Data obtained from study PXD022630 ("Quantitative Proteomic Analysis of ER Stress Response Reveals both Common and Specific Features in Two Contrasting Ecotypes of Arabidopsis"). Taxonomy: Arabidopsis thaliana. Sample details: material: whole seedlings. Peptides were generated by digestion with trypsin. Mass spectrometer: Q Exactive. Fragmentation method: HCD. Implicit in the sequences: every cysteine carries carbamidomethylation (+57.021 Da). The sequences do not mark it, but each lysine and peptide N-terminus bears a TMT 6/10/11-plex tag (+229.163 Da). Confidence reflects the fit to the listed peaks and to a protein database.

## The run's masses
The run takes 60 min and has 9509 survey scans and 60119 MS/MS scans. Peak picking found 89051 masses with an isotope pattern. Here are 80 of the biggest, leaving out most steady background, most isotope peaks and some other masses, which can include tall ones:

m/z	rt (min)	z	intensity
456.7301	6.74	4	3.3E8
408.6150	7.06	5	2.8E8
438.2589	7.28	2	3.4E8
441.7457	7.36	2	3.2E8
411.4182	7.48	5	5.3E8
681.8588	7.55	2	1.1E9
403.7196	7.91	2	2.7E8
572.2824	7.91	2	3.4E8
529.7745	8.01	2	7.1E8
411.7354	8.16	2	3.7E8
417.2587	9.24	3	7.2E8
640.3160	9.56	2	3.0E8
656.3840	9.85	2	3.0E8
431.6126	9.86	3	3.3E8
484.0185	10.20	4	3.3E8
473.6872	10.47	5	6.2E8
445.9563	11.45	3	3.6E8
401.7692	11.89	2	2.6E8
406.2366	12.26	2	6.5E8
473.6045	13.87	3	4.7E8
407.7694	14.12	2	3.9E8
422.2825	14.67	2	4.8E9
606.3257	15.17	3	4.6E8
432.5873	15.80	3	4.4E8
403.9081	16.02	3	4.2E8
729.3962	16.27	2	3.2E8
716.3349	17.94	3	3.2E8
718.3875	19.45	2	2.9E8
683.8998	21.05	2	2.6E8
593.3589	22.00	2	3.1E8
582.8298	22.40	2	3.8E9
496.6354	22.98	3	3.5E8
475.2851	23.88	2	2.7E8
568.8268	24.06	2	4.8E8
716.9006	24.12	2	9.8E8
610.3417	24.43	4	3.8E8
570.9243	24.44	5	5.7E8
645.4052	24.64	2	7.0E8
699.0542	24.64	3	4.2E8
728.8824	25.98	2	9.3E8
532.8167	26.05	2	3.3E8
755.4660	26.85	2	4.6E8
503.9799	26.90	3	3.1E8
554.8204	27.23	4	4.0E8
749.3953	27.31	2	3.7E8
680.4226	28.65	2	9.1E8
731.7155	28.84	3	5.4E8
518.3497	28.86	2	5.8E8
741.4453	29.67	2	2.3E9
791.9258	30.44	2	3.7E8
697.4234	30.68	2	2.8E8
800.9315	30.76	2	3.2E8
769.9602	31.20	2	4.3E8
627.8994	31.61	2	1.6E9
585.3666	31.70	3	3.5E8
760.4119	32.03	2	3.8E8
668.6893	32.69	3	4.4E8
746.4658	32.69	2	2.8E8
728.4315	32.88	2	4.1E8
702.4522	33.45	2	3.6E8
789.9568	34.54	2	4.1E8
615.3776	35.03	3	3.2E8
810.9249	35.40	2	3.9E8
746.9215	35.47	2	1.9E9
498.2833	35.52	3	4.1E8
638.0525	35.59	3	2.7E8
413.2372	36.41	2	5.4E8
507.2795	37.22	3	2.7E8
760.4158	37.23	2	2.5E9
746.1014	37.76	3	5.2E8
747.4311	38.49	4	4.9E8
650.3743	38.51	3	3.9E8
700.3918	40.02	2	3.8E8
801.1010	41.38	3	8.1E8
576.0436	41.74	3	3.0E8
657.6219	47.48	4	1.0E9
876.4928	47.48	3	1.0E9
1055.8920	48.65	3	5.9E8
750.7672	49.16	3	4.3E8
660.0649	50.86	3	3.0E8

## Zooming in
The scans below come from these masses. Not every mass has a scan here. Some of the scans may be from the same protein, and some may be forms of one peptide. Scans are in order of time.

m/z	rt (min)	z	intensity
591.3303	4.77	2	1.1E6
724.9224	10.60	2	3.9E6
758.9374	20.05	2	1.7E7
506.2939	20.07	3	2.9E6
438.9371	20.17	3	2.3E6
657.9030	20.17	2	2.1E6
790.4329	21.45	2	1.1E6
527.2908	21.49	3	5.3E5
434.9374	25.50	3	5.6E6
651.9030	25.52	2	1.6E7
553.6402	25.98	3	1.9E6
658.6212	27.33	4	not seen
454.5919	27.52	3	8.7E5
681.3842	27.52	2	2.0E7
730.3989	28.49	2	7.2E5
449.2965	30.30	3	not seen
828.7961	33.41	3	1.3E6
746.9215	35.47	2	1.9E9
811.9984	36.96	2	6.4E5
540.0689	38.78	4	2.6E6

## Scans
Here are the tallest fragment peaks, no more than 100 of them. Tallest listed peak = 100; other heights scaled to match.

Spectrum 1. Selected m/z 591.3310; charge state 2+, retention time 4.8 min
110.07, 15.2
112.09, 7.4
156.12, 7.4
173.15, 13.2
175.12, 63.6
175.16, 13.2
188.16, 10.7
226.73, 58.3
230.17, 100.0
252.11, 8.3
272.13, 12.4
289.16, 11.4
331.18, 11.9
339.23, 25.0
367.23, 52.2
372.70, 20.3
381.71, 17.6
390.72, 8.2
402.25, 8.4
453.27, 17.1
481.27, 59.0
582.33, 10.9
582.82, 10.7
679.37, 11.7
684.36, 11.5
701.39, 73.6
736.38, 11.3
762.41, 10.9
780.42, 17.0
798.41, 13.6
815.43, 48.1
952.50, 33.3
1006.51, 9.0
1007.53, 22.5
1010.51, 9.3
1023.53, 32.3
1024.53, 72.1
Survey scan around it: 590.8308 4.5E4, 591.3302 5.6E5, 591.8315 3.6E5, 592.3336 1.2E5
Annotation: 175.12: y1 +R | 289.16: y2 +N | 701.39: y6 | 815.43: y7 +N | 367.23: b1 +H | 481.27: b2 +N | 679.37: b4 +PT | 780.42: b5 +T | 390.72: b5 2+ | 1007.53: b7 +LN | 272.13: y2-NH3 | 684.36: y6-NH3 | 798.41: y7-NH3 | 331.18: b4-H2O 2+ | 762.41: b5-H2O | 381.71: b5-H2O 2+ | 339.23: a1 | 453.27: a2 | 582.33: prec-H2O 2+ | 582.82: prec-NH3 2+ | 110.07: imm. H | 112.09: imm. R-NH3 | 230.17: tag ion
Hits:
- HNPTTLNR | 99%
Protein: Peptide methionine sulfoxide reductase A2 (MRSA2, Q9LY15)

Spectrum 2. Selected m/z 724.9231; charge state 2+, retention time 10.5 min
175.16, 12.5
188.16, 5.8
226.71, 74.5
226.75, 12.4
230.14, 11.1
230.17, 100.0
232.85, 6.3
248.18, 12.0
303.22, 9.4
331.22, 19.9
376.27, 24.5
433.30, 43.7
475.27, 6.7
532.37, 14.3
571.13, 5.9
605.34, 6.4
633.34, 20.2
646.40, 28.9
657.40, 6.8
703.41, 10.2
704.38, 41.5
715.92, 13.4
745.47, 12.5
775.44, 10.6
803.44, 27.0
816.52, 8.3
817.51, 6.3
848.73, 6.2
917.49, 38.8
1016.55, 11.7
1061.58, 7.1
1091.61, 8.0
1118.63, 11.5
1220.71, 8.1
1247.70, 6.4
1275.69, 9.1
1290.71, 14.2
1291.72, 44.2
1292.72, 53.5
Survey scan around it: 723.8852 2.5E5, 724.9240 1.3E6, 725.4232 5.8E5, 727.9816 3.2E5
Annotation: 376.27: y1 +K | 433.30: y2 +G | 532.37: y3 +V | 646.40: y4 +N | 745.47: y5 +V | 816.52: y6 +A | 1061.58: y9 +SGT | 1118.63: y10 +G | 331.22: b1 +T | 475.27: b3 +GS | 633.34: b5 +GT | 704.38: b6 +A | 803.44: b7 +V | 917.49: b8 +N | 1016.55: b9 +V | 303.22: a1 | 605.34: a5 | 775.44: a7 | 715.92: prec-H2O 2+ | 230.17: tag ion
Hits:
- TGSGTAVNVGK | 99%
Protein: BURP domain protein RD22 (RD22, Q08298)

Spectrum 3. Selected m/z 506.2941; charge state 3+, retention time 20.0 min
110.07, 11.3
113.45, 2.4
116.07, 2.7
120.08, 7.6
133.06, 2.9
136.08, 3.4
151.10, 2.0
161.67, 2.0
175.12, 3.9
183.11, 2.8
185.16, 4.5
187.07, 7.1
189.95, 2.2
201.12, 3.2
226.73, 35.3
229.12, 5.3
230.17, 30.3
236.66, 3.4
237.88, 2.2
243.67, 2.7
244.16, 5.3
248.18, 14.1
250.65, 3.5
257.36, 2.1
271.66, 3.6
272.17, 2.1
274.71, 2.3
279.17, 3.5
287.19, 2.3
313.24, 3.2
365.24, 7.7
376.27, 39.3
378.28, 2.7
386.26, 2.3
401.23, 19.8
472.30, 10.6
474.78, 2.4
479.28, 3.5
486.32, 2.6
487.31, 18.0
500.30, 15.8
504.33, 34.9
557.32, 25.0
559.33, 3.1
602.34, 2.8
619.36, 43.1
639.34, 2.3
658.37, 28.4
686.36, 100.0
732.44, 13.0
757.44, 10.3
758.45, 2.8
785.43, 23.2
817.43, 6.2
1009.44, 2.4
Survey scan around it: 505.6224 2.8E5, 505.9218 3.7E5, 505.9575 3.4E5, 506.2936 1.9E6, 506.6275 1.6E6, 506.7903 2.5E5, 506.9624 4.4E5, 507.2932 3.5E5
Annotation: 376.27: y1 +K | 504.33: y2 +Q | 619.36: y3 +D | 732.44: y4 +L | 287.19: b1 +G | 401.23: b2 +N | 500.30: b3 +V | 557.32: b4 +G | 686.36: b5 +E | 785.43: b6 +V | 486.32: y2-H2O | 487.31: y2-NH3 | 244.16: y2-NH3 2+ | 602.34: y3-NH3 | 472.30: a3 | 658.37: a5 | 757.44: a6 | 187.07: int. GE | 201.12: int. EV-CO | 229.12: int. EV | 230.17: tag ion | 758.45: a6 13C
Hits:
- GNVGEVLDQK | 99%
Protein: ABC transporter E family member 2 (ABCE2, Q8LPJ4)

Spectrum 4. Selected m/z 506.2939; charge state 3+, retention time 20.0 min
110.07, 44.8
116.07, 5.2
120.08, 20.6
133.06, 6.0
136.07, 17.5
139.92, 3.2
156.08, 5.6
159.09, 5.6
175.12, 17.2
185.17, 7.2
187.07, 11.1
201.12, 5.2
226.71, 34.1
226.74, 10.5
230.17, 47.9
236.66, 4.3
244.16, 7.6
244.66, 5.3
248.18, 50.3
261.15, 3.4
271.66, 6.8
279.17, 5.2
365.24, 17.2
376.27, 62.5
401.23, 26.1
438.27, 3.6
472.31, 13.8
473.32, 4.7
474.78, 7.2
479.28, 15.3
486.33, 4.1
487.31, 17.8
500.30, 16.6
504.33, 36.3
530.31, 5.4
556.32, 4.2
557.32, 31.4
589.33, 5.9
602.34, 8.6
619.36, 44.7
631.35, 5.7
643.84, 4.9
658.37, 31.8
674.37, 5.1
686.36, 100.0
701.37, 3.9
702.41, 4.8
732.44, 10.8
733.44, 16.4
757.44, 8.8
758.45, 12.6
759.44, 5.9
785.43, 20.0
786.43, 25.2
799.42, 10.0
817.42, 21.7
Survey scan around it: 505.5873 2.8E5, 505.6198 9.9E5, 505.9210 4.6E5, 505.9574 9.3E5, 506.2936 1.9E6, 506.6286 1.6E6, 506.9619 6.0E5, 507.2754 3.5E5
The same precursor as scan 3 and at about the same time. The peaks in common include scan 3's b3, b4, b5, b6, y1, y2, y3 and y4.
Annotation: 376.27: y1 +K | 504.33: y2 +Q | 619.36: y3 +D | 732.44: y4 +L | 401.23: b2 +GN | 500.30: b3 +V | 557.32: b4 +G | 686.36: b5 +E | 785.43: b6 +V | 487.31: y2-NH3 | 472.31: a3 | 658.37: a5 | 757.44: a6 | 187.07: int. GE | 230.17: tag ion
Hits:
- GNVGEVLDQK | 99%
Protein: ABC transporter E family member 2 (ABCE2, Q8LPJ4)

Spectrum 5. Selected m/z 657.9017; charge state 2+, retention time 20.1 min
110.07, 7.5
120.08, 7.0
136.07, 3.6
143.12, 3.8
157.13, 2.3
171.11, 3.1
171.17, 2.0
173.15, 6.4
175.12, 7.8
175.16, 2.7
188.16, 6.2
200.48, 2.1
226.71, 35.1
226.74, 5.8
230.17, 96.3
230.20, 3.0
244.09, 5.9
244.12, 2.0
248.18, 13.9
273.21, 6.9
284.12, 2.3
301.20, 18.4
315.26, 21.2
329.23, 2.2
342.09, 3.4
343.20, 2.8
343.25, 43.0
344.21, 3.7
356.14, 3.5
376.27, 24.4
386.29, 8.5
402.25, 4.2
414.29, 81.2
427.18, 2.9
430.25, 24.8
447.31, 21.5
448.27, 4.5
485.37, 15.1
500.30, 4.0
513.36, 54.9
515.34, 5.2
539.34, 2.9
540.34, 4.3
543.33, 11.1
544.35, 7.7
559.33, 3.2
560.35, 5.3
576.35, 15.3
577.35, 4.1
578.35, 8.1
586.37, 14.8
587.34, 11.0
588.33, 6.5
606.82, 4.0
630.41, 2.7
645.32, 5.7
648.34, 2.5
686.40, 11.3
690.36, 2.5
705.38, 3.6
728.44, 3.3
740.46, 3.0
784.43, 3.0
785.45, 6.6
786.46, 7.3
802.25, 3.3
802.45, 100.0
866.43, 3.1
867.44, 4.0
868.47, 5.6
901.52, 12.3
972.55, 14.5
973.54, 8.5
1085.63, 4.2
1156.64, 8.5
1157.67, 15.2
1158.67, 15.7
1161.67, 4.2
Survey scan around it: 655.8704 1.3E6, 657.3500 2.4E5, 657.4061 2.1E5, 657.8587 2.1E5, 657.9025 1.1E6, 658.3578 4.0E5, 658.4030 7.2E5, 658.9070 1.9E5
Annotation: 376.27: y1 +K | 447.31: y2 +A | 576.35: y3 +E | 802.45: y5 +PE | 901.52: y6 +V | 972.55: y7 +A | 343.25: b1 +L | 414.29: b2 +A | 513.36: b3 +V | 559.33: y3-NH3 | 784.43: y5-H2O | 315.26: a1 | 386.29: a2 | 485.37: a3 | 143.12: int. AV-CO | 171.11: int. AV | 356.14: int. PEE | 427.18: int. PEEA | 230.17: tag ion | 577.35: y3 13C | 973.54: y7 13C
Hits:
- LAVPEEAK | 99%
Protein: Leucine aminopeptidase (LKHA4, Q9FY49)

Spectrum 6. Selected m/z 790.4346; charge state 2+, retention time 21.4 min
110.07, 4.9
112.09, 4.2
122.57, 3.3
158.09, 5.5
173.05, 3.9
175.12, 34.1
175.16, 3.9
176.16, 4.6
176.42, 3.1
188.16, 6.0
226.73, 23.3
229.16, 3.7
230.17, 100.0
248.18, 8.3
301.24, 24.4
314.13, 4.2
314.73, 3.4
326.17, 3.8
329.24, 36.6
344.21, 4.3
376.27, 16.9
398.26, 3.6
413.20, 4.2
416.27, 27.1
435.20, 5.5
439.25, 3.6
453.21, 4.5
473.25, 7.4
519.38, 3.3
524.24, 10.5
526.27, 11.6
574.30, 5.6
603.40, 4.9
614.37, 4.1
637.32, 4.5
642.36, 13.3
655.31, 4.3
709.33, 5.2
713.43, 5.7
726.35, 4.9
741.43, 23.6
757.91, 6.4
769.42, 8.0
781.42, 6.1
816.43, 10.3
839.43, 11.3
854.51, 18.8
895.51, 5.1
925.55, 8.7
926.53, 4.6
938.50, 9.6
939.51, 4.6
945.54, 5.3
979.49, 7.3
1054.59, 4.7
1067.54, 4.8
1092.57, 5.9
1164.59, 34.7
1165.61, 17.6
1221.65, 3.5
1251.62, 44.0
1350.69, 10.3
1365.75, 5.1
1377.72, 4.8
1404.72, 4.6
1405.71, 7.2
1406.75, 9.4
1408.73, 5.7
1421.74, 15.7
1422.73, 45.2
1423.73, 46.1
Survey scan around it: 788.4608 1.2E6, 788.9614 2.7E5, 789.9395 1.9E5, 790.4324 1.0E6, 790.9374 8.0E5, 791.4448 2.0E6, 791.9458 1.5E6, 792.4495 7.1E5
Annotation: 175.12: y1 +R | 1067.54: y11 | 1164.59: y12 +P | 1251.62: y13 +S | 329.24: b1 +V | 416.27: b2 +S | 1221.65: b11 | 158.09: y1-NH3 | 398.26: b2-H2O | 301.24: a1 | 781.42: prec-H2O 2+ | 112.09: imm. R-NH3 | 230.17: tag ion
Hits:
- VSPTASPPPASSPR | 90%
Protein: Hydroxyproline-rich glycoprotein family protein (At3g26910, Q9LW19)

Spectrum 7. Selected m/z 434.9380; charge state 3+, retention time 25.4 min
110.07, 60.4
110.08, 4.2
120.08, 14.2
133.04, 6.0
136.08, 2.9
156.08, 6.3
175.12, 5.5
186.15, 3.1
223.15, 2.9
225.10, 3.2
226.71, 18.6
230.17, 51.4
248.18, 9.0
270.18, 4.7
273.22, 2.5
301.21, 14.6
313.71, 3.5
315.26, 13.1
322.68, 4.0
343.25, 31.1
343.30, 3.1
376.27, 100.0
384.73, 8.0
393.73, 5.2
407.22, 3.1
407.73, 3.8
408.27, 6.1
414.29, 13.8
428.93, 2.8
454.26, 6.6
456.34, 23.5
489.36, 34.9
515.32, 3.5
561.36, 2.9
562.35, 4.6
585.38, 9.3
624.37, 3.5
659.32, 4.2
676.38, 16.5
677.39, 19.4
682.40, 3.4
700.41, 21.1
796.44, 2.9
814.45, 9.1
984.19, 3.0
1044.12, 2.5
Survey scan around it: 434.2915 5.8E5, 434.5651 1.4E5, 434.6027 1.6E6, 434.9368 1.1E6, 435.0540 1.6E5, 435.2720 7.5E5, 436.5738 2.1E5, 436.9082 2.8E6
Annotation: 376.27: y1 +K | 489.36: y2 +L | 343.25: b1 +I | 456.34: b2 +L | 585.38: b3 +E | 700.41: b4 +D | 814.45: b5 +N | 682.40: b4-H2O | 796.44: b5-H2O | 315.26: a1 | 428.93: prec-H2O 3+ | 230.17: tag ion
Hits:
- ILEDNLK | 95%
Protein: ABC transporter E family member 2 (ABCE2, Q8LPJ4)

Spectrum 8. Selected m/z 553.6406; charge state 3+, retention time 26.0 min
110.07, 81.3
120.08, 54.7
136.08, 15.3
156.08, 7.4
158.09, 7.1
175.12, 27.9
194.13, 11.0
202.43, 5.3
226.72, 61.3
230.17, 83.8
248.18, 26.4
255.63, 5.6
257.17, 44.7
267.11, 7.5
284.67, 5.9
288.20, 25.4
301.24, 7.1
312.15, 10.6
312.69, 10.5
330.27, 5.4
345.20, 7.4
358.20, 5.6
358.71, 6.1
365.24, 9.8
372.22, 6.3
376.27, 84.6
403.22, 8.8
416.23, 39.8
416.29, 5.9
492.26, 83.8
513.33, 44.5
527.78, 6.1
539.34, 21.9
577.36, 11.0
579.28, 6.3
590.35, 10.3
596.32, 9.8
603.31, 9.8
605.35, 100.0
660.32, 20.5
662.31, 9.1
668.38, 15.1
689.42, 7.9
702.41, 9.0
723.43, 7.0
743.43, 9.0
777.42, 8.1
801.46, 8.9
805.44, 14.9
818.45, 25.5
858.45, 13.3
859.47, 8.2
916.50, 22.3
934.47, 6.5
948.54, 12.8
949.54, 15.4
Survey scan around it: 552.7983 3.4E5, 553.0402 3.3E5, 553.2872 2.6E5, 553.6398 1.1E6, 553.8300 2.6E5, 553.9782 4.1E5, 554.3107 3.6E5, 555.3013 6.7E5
Annotation: 376.27: y1 +K | 513.33: y2 +H | 257.17: y2 2+ | 743.43: y4 +TE | 372.22: y4 2+ | 858.45: y5 +D | 527.78: y7 2+ +PV | 492.26: b2 +FD | 605.35: b3 +L | 702.41: b4 +P | 801.46: b5 +V | 916.50: b6 +D | 312.69: y3-H2O 2+ | 577.36: a3 | 267.11: int. EH | 312.15: int. PVD | 110.07: imm. H | 120.08: imm. F | 230.17: tag ion | 859.47: y5 13C
Hits:
- FDLPVDTEHK | 99%
Protein: High-affinity nitrate transporter 2.1 (NRT2.1, O82811)

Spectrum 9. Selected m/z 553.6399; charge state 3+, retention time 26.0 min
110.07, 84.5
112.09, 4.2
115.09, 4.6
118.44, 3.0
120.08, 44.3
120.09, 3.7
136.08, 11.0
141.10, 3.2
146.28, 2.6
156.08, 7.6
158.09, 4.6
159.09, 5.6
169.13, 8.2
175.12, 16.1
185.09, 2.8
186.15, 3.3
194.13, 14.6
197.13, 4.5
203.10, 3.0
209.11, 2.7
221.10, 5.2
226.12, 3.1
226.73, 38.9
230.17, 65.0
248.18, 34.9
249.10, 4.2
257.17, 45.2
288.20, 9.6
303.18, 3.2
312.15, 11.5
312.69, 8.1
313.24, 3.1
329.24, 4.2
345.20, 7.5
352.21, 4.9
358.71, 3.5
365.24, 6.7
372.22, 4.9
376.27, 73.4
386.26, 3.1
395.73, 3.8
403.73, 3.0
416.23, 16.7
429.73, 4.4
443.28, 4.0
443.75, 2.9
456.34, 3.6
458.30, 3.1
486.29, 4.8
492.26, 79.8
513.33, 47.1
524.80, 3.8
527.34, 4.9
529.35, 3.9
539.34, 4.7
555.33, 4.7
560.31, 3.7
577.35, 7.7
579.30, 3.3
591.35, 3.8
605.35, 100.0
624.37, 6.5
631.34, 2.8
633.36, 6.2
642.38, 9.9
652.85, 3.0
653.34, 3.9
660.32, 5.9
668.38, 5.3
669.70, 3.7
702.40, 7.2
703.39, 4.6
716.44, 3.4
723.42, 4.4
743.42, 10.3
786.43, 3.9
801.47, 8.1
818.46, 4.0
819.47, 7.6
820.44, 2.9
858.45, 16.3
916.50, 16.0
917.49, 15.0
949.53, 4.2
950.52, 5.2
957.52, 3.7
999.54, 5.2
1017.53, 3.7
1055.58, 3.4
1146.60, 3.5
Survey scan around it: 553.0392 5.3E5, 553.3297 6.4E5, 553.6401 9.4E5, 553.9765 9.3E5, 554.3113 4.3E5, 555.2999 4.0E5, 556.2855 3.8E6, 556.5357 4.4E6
The same precursor as scan 8 and at about the same time. The peaks in common include that scan's b5, b6, y1, y2, y2 2+, y4, y4 2+ and y5.
Annotation: 376.27: y1 +K | 513.33: y2 +H | 257.17: y2 2+ | 642.38: y3 +E | 743.42: y4 +T | 372.22: y4 2+ | 858.45: y5 +D | 429.73: y5 2+ | 957.52: y6 +V | 492.26: b2 +FD | 605.35: b3 +L | 702.40: b4 +P | 801.47: b5 +V | 916.50: b6 +D | 1017.53: b7 +T | 1146.60: b8 +E | 624.37: y3-H2O | 312.69: y3-H2O 2+ | 999.54: b7-H2O | 577.35: a3 | 169.13: int. PV-CO | 197.13: int. PV | 312.15: int. PVD | 110.07: imm. H | 120.08: imm. F | 230.17: tag ion | 917.49: b6 13C
Hits:
- FDLPVDTEHK | 99%
Protein: High-affinity nitrate transporter 2.1 (NRT2.1, O82811)

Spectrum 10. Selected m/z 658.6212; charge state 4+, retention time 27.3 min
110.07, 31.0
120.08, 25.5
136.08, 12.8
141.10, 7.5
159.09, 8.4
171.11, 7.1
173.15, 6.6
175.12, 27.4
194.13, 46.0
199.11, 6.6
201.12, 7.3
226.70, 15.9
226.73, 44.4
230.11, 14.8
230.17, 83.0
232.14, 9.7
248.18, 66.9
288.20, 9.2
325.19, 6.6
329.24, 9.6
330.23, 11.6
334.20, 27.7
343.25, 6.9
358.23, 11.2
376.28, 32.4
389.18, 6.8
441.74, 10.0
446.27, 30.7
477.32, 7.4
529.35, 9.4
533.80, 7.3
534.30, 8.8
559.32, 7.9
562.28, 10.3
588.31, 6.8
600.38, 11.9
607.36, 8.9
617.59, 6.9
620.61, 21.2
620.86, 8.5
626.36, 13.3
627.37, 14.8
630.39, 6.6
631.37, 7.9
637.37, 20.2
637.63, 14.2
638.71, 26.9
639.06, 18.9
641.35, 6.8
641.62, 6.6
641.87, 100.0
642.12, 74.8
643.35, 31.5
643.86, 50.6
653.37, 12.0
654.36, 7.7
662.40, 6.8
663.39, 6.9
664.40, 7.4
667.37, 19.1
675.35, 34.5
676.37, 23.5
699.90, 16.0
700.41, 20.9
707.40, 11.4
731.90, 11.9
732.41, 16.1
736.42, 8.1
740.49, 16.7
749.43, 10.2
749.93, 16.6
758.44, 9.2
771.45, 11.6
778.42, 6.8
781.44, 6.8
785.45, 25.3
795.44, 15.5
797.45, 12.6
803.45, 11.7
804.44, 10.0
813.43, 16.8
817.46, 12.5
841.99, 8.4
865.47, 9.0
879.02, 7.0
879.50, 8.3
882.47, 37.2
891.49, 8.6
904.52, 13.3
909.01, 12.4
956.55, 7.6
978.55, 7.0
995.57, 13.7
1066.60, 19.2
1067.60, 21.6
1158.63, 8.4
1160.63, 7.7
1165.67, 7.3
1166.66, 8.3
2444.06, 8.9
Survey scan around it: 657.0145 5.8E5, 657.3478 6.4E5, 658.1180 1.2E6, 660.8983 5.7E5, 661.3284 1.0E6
Annotation: none made
Hits: unidentified

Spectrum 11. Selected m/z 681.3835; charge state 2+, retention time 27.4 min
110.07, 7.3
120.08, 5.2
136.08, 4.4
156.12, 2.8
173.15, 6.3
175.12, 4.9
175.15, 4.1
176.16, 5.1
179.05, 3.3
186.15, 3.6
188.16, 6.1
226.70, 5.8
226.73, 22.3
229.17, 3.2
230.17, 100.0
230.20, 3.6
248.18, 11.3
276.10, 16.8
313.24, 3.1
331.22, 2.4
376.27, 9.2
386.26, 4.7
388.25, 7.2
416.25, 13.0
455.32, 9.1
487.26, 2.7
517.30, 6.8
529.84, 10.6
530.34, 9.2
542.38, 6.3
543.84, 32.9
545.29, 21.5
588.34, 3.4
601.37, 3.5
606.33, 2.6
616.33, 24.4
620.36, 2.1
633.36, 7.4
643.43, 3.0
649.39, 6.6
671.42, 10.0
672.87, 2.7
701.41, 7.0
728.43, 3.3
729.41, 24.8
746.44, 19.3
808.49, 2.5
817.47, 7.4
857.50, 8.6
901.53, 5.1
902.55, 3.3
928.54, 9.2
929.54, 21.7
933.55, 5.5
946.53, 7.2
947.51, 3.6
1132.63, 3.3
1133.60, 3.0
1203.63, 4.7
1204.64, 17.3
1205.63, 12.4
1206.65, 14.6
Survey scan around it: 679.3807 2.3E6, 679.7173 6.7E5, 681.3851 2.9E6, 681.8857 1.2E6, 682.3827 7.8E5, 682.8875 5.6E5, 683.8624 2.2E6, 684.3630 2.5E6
Annotation: 179.05: y1 +C | 276.10: y2 +P | 633.36: y3 +K | 746.44: y4 +L | 817.47: y5 +A | 946.53: y6 +E | 416.25: b1 +W | 545.29: b2 +E | 616.33: b3 +A | 729.41: b4 +L | 543.84: b5 2+ +K | 728.43: y4-H2O | 388.25: a1 | 517.30: a2 | 588.34: a3 | 701.41: a4 | 672.87: prec-NH3 2+ | 542.38: int. ALK | 671.42: int. EALK | 230.17: tag ion
Hits:
- WEALKPC | 99%
Protein: Large ribosomal subunit protein uL10c (RPL10, Q9FY50)

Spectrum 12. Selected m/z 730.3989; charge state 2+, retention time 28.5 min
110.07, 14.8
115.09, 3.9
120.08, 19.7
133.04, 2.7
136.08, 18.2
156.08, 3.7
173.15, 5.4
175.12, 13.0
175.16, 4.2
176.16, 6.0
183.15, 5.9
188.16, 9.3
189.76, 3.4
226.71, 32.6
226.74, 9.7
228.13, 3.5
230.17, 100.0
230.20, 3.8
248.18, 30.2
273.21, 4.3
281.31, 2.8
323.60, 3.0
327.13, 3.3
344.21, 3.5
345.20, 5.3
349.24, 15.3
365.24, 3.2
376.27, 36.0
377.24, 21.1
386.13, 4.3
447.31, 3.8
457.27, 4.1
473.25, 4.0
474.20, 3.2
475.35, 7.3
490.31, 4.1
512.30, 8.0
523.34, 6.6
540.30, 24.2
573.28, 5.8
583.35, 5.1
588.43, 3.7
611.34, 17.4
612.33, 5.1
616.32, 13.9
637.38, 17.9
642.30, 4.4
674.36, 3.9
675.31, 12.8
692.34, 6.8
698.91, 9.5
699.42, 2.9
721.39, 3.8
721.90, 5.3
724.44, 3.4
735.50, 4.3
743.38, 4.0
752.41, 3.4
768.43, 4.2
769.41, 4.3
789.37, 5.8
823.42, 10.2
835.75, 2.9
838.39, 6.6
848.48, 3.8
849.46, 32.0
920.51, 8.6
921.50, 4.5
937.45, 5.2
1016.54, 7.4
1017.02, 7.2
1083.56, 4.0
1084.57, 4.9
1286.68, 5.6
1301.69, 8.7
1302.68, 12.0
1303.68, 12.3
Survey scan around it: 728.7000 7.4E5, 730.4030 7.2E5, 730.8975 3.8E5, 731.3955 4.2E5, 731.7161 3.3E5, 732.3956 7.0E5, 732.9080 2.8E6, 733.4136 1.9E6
Annotation: 376.27: y1 +K | 523.34: y2 +F | 637.38: y3 +N | 752.41: y4 +D | 849.46: y5 +P | 920.51: y6 +A | 1083.56: y7 +Y | 377.24: b1 +F | 540.30: b2 +Y | 611.34: b3 +A | 823.42: b5 +PD | 937.45: b6 +N | 349.24: a1 | 512.30: a2 | 583.35: a3 | 721.39: prec-H2O 2+ | 327.13: int. PDN | 474.20: int. PDNF | 120.08: imm. F | 136.08: imm. Y | 230.17: tag ion | 612.33: b3 13C | 921.50: y6 13C | 1084.57: y7 13C
Hits:
- FYAPDNFK | 99%
Protein: Large ribosomal subunit protein uL10c (RPL10, Q9FY50)

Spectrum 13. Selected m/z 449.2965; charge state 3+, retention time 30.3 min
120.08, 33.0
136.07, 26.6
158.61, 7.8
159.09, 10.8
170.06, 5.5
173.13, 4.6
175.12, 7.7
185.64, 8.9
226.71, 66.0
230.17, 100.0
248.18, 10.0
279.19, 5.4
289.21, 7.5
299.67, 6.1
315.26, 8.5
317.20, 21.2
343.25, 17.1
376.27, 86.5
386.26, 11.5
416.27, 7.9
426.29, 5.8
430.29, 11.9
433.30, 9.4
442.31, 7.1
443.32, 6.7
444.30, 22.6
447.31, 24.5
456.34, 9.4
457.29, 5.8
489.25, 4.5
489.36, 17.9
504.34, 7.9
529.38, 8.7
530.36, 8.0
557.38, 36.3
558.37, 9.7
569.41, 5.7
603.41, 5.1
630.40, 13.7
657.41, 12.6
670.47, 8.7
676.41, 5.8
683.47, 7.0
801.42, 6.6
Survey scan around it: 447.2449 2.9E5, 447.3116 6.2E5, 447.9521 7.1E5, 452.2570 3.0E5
Annotation: 376.27: y1 +K | 447.31: y2 +A | 676.41: y4 +TQ | 343.25: b1 +L | 444.30: b2 +T | 557.38: b3 +L | 670.47: b4 +I | 430.29: y2-NH3 | 426.29: b2-H2O | 315.26: a1 | 230.17: tag ion
Hits:
- LTLITQAK | 95%
Protein: GDSL esterase/lipase At3g26430 (At3g26430, Q9LIN2)

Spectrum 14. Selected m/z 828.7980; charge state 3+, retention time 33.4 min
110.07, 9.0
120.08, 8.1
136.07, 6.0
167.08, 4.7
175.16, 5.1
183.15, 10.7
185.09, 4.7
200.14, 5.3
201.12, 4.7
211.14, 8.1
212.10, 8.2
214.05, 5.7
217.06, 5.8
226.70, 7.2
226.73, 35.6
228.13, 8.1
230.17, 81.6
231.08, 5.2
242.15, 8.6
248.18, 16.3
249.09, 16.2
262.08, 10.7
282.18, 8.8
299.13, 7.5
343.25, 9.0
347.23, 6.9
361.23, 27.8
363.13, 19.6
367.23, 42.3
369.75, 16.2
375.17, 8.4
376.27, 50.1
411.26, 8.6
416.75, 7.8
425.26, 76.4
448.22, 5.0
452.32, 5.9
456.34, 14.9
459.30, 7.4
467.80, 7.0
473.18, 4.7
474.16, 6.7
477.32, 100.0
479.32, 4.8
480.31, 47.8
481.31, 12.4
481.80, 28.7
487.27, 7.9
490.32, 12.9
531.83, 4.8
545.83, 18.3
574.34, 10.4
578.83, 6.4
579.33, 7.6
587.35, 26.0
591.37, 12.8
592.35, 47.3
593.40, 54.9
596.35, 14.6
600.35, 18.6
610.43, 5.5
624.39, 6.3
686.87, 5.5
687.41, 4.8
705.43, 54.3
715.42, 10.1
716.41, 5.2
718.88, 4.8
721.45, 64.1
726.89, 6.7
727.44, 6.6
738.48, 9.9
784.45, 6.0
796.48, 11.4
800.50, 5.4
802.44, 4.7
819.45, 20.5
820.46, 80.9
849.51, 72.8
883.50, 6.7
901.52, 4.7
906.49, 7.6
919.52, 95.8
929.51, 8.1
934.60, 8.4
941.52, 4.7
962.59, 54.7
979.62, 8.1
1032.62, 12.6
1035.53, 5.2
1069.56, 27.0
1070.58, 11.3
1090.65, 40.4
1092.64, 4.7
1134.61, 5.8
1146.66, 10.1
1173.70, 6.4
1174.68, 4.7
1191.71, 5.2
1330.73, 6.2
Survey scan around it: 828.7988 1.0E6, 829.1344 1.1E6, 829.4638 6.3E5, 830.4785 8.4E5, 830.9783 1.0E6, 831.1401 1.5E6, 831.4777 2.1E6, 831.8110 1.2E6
Annotation: 376.27: y1 +K | 477.32: y2 +T | 592.35: y3 +D | 705.43: y4 +L | 820.46: y5 +D | 919.52: y6 +V | 1032.62: y7 +I | 1146.66: y8 +N | 367.23: b1 +H | 480.31: b2 +I | 593.40: b3 +L | 721.45: b4 +Q | 361.23: b4 2+ | 849.51: b5 +Q | 425.26: b5 2+ | 962.59: b6 +L | 481.80: b6 2+ | 1090.65: b7 +Q | 545.83: b7 2+ | 596.35: b8 2+ +T | 726.89: b10 2+ +M(+15.99)N | 574.34: y3-H2O | 687.41: y4-H2O | 802.44: y5-H2O | 901.52: y6-H2O | 1330.73: y10-CH4SO | 416.75: b5-NH3 2+ | 1174.68: b8-NH3 | 587.35: b8-H2O 2+ | 452.32: a2 | 934.60: a6 | 200.14: int. NI-CO | 228.13: int. NI | 231.08: int. TM(+15.99)-H2O | 242.15: int. LQ | 249.09: int. TM(+15.99) | 262.08: int. M(+15.99)N | 363.13: int. TM(+15.99)N | 375.17: int. M(+15.99)NI | 110.07: imm. H | 230.17: tag ion | 481.31: b2 13C
Hits:
- HILQQLQTM(+15.99)NIVDLDTK | 99%
Protein: Small ribosomal subunit protein eS19x (RPS19C, Q9FNP8)

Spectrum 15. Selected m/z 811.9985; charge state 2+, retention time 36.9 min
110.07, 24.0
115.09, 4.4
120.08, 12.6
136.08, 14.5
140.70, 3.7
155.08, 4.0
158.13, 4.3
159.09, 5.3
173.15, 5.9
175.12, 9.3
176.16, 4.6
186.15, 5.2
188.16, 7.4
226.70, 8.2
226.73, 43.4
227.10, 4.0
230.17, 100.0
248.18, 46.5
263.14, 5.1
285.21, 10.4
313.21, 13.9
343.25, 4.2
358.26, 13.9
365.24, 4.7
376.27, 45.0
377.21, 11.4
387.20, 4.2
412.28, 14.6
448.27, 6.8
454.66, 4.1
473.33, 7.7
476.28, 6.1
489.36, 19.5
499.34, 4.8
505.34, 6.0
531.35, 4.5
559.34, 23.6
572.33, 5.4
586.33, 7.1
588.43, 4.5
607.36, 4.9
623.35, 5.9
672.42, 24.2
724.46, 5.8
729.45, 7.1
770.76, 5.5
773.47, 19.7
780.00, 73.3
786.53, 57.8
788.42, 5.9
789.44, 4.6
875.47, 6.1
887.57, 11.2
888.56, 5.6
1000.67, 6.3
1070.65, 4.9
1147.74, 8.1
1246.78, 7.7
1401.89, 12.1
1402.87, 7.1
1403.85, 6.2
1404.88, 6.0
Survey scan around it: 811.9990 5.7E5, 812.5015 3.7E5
Annotation: 376.27: y1 +K | 489.36: y2 +I | 588.43: y3 +V | 786.53: y5 +PT | 887.57: y6 +T | 1000.67: y7 +L | 1147.74: y8 +F | 1246.78: y9 +V | 377.21: b1 +M(+15.99) | 476.28: b2 +V | 623.35: b3 +F | 358.26: y1-H2O | 412.28: b2-CH4SO | 559.34: b3-CH4SO | 672.42: b4-CH4SO | 773.47: b5-CH4SO | 1070.65: b8-CH4SO | 448.27: a2 | 780.00: prec-CH4SO 2+ | 120.08: imm. F | 230.17: tag ion | 888.56: y6 13C
Hits:
- M(+15.99)VFLTPTVIK | 99%
Protein: Leucine aminopeptidase (LKHA4, Q9FY49)

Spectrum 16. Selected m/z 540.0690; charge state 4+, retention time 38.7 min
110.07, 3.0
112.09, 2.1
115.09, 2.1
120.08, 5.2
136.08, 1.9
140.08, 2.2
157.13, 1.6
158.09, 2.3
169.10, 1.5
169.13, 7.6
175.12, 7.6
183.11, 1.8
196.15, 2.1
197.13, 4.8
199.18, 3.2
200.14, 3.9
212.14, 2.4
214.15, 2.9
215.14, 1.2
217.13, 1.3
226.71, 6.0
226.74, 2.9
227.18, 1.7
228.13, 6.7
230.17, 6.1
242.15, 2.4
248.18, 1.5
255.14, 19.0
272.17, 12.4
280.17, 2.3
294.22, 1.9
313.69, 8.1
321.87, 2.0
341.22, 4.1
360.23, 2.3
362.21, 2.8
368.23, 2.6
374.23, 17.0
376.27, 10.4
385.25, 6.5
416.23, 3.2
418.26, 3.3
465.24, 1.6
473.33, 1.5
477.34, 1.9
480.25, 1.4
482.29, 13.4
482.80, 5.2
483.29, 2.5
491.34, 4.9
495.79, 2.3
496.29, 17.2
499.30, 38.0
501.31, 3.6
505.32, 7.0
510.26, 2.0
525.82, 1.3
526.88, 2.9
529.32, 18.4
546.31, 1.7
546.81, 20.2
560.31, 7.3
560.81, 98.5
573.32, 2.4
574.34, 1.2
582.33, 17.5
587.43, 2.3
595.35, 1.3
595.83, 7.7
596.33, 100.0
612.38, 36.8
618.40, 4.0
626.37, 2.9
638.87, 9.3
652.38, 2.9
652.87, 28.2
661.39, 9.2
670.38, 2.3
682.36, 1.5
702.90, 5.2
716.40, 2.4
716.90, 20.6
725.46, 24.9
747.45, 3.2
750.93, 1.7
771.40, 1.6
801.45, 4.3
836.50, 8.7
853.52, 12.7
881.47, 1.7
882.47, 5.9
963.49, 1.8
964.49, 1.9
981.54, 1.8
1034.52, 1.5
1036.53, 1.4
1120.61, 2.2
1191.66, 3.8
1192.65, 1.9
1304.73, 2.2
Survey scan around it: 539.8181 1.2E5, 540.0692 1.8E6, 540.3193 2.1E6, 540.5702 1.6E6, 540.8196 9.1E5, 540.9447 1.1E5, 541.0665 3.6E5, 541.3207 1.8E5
Annotation: 175.12: y1 +R | 272.17: y2 +P | 385.25: y3 +L | 499.30: y4 +N | 612.38: y5 +I | 725.46: y6 +I | 853.52: y7 +Q | 587.43: b1 +K | 294.22: b1 2+ | 747.45: b2 +C | 374.23: b2 2+ | 496.29: b4 2+ +PF | 1120.61: b5 +E | 560.81: b5 2+ | 1191.66: b6 +A | 596.33: b6 2+ | 1304.73: b7 +I | 652.87: b7 2+ | 716.90: b8 2+ +Q | 158.09: y1-NH3 | 255.14: y2-NH3 | 368.23: y3-NH3 | 595.35: y5-NH3 | 836.50: y7-NH3 | 199.18: int. II-CO | 200.14: int. IN-CO | 214.15: int. IQ-CO | 227.18: int. II | 228.13: int. IN | 242.15: int. IQ | 341.22: int. IIN | 112.09: imm. R-NH3 | 120.08: imm. F | 230.17: tag ion | 1192.65: b6 13C
Hits:
- KCPFEAIQIINLPR | 99%
Protein: ABC transporter E family member 2 (ABCE2, Q8LPJ4)

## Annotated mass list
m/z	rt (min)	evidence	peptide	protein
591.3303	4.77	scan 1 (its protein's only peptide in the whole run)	HNPTTLNR	MRSA2 (rests on one peptide)
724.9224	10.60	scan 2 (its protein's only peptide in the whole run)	TGSGTAVNVGK	RD22 (rests on one peptide)
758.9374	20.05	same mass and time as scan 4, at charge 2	GNVGEVLDQK	ABCE2
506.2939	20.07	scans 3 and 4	GNVGEVLDQK	ABCE2
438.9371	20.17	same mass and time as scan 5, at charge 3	LAVPEEAK	LKHA4
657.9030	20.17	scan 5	LAVPEEAK	LKHA4
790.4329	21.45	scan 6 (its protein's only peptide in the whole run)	VSPTASPPPASSPR	Hydroxyproline-rich glycoprotein family protein (Q9LW19) (rests on one peptide)
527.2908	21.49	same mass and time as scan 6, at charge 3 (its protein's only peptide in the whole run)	VSPTASPPPASSPR	Hydroxyproline-rich glycoprotein family protein (Q9LW19) (rests on one peptide)
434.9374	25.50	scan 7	ILEDNLK	ABCE2
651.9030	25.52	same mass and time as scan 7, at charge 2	ILEDNLK	ABCE2
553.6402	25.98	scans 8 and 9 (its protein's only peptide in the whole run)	FDLPVDTEHK	NRT2.1 (rests on one peptide)
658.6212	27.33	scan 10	no label	-
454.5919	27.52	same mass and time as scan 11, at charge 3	WEALKPC	RPL10
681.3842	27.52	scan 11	WEALKPC	RPL10
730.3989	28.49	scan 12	FYAPDNFK	RPL10
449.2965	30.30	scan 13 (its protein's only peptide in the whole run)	LTLITQAK	At3g26430 (rests on one peptide)
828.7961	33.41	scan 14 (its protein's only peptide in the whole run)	HILQQLQTM(+15.99)NIVDLDTK	RPS19C (rests on one peptide)
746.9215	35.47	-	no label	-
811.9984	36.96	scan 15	M(+15.99)VFLTPTVIK	LKHA4
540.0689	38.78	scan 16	KCPFEAIQIINLPR	ABCE2

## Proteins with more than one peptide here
- Scans 3, 4, 7 and 16: 3 peptides of ABC transporter E family member 2 (ABCE2, Q8LPJ4). These scans cover residues 64-77, 159-165 and 182-191 of its 605 residues.
- Scans 5 and 15: 2 peptides of Leucine aminopeptidase (LKHA4, Q9FY49). These scans cover residues 173-180 and 289-298 of its 616 residues.
- Scans 11 and 12: 2 peptides of Large ribosomal subunit protein uL10c (RPL10, Q9FY50). These scans cover residues 108-114 and 159-166 of its 220 residues.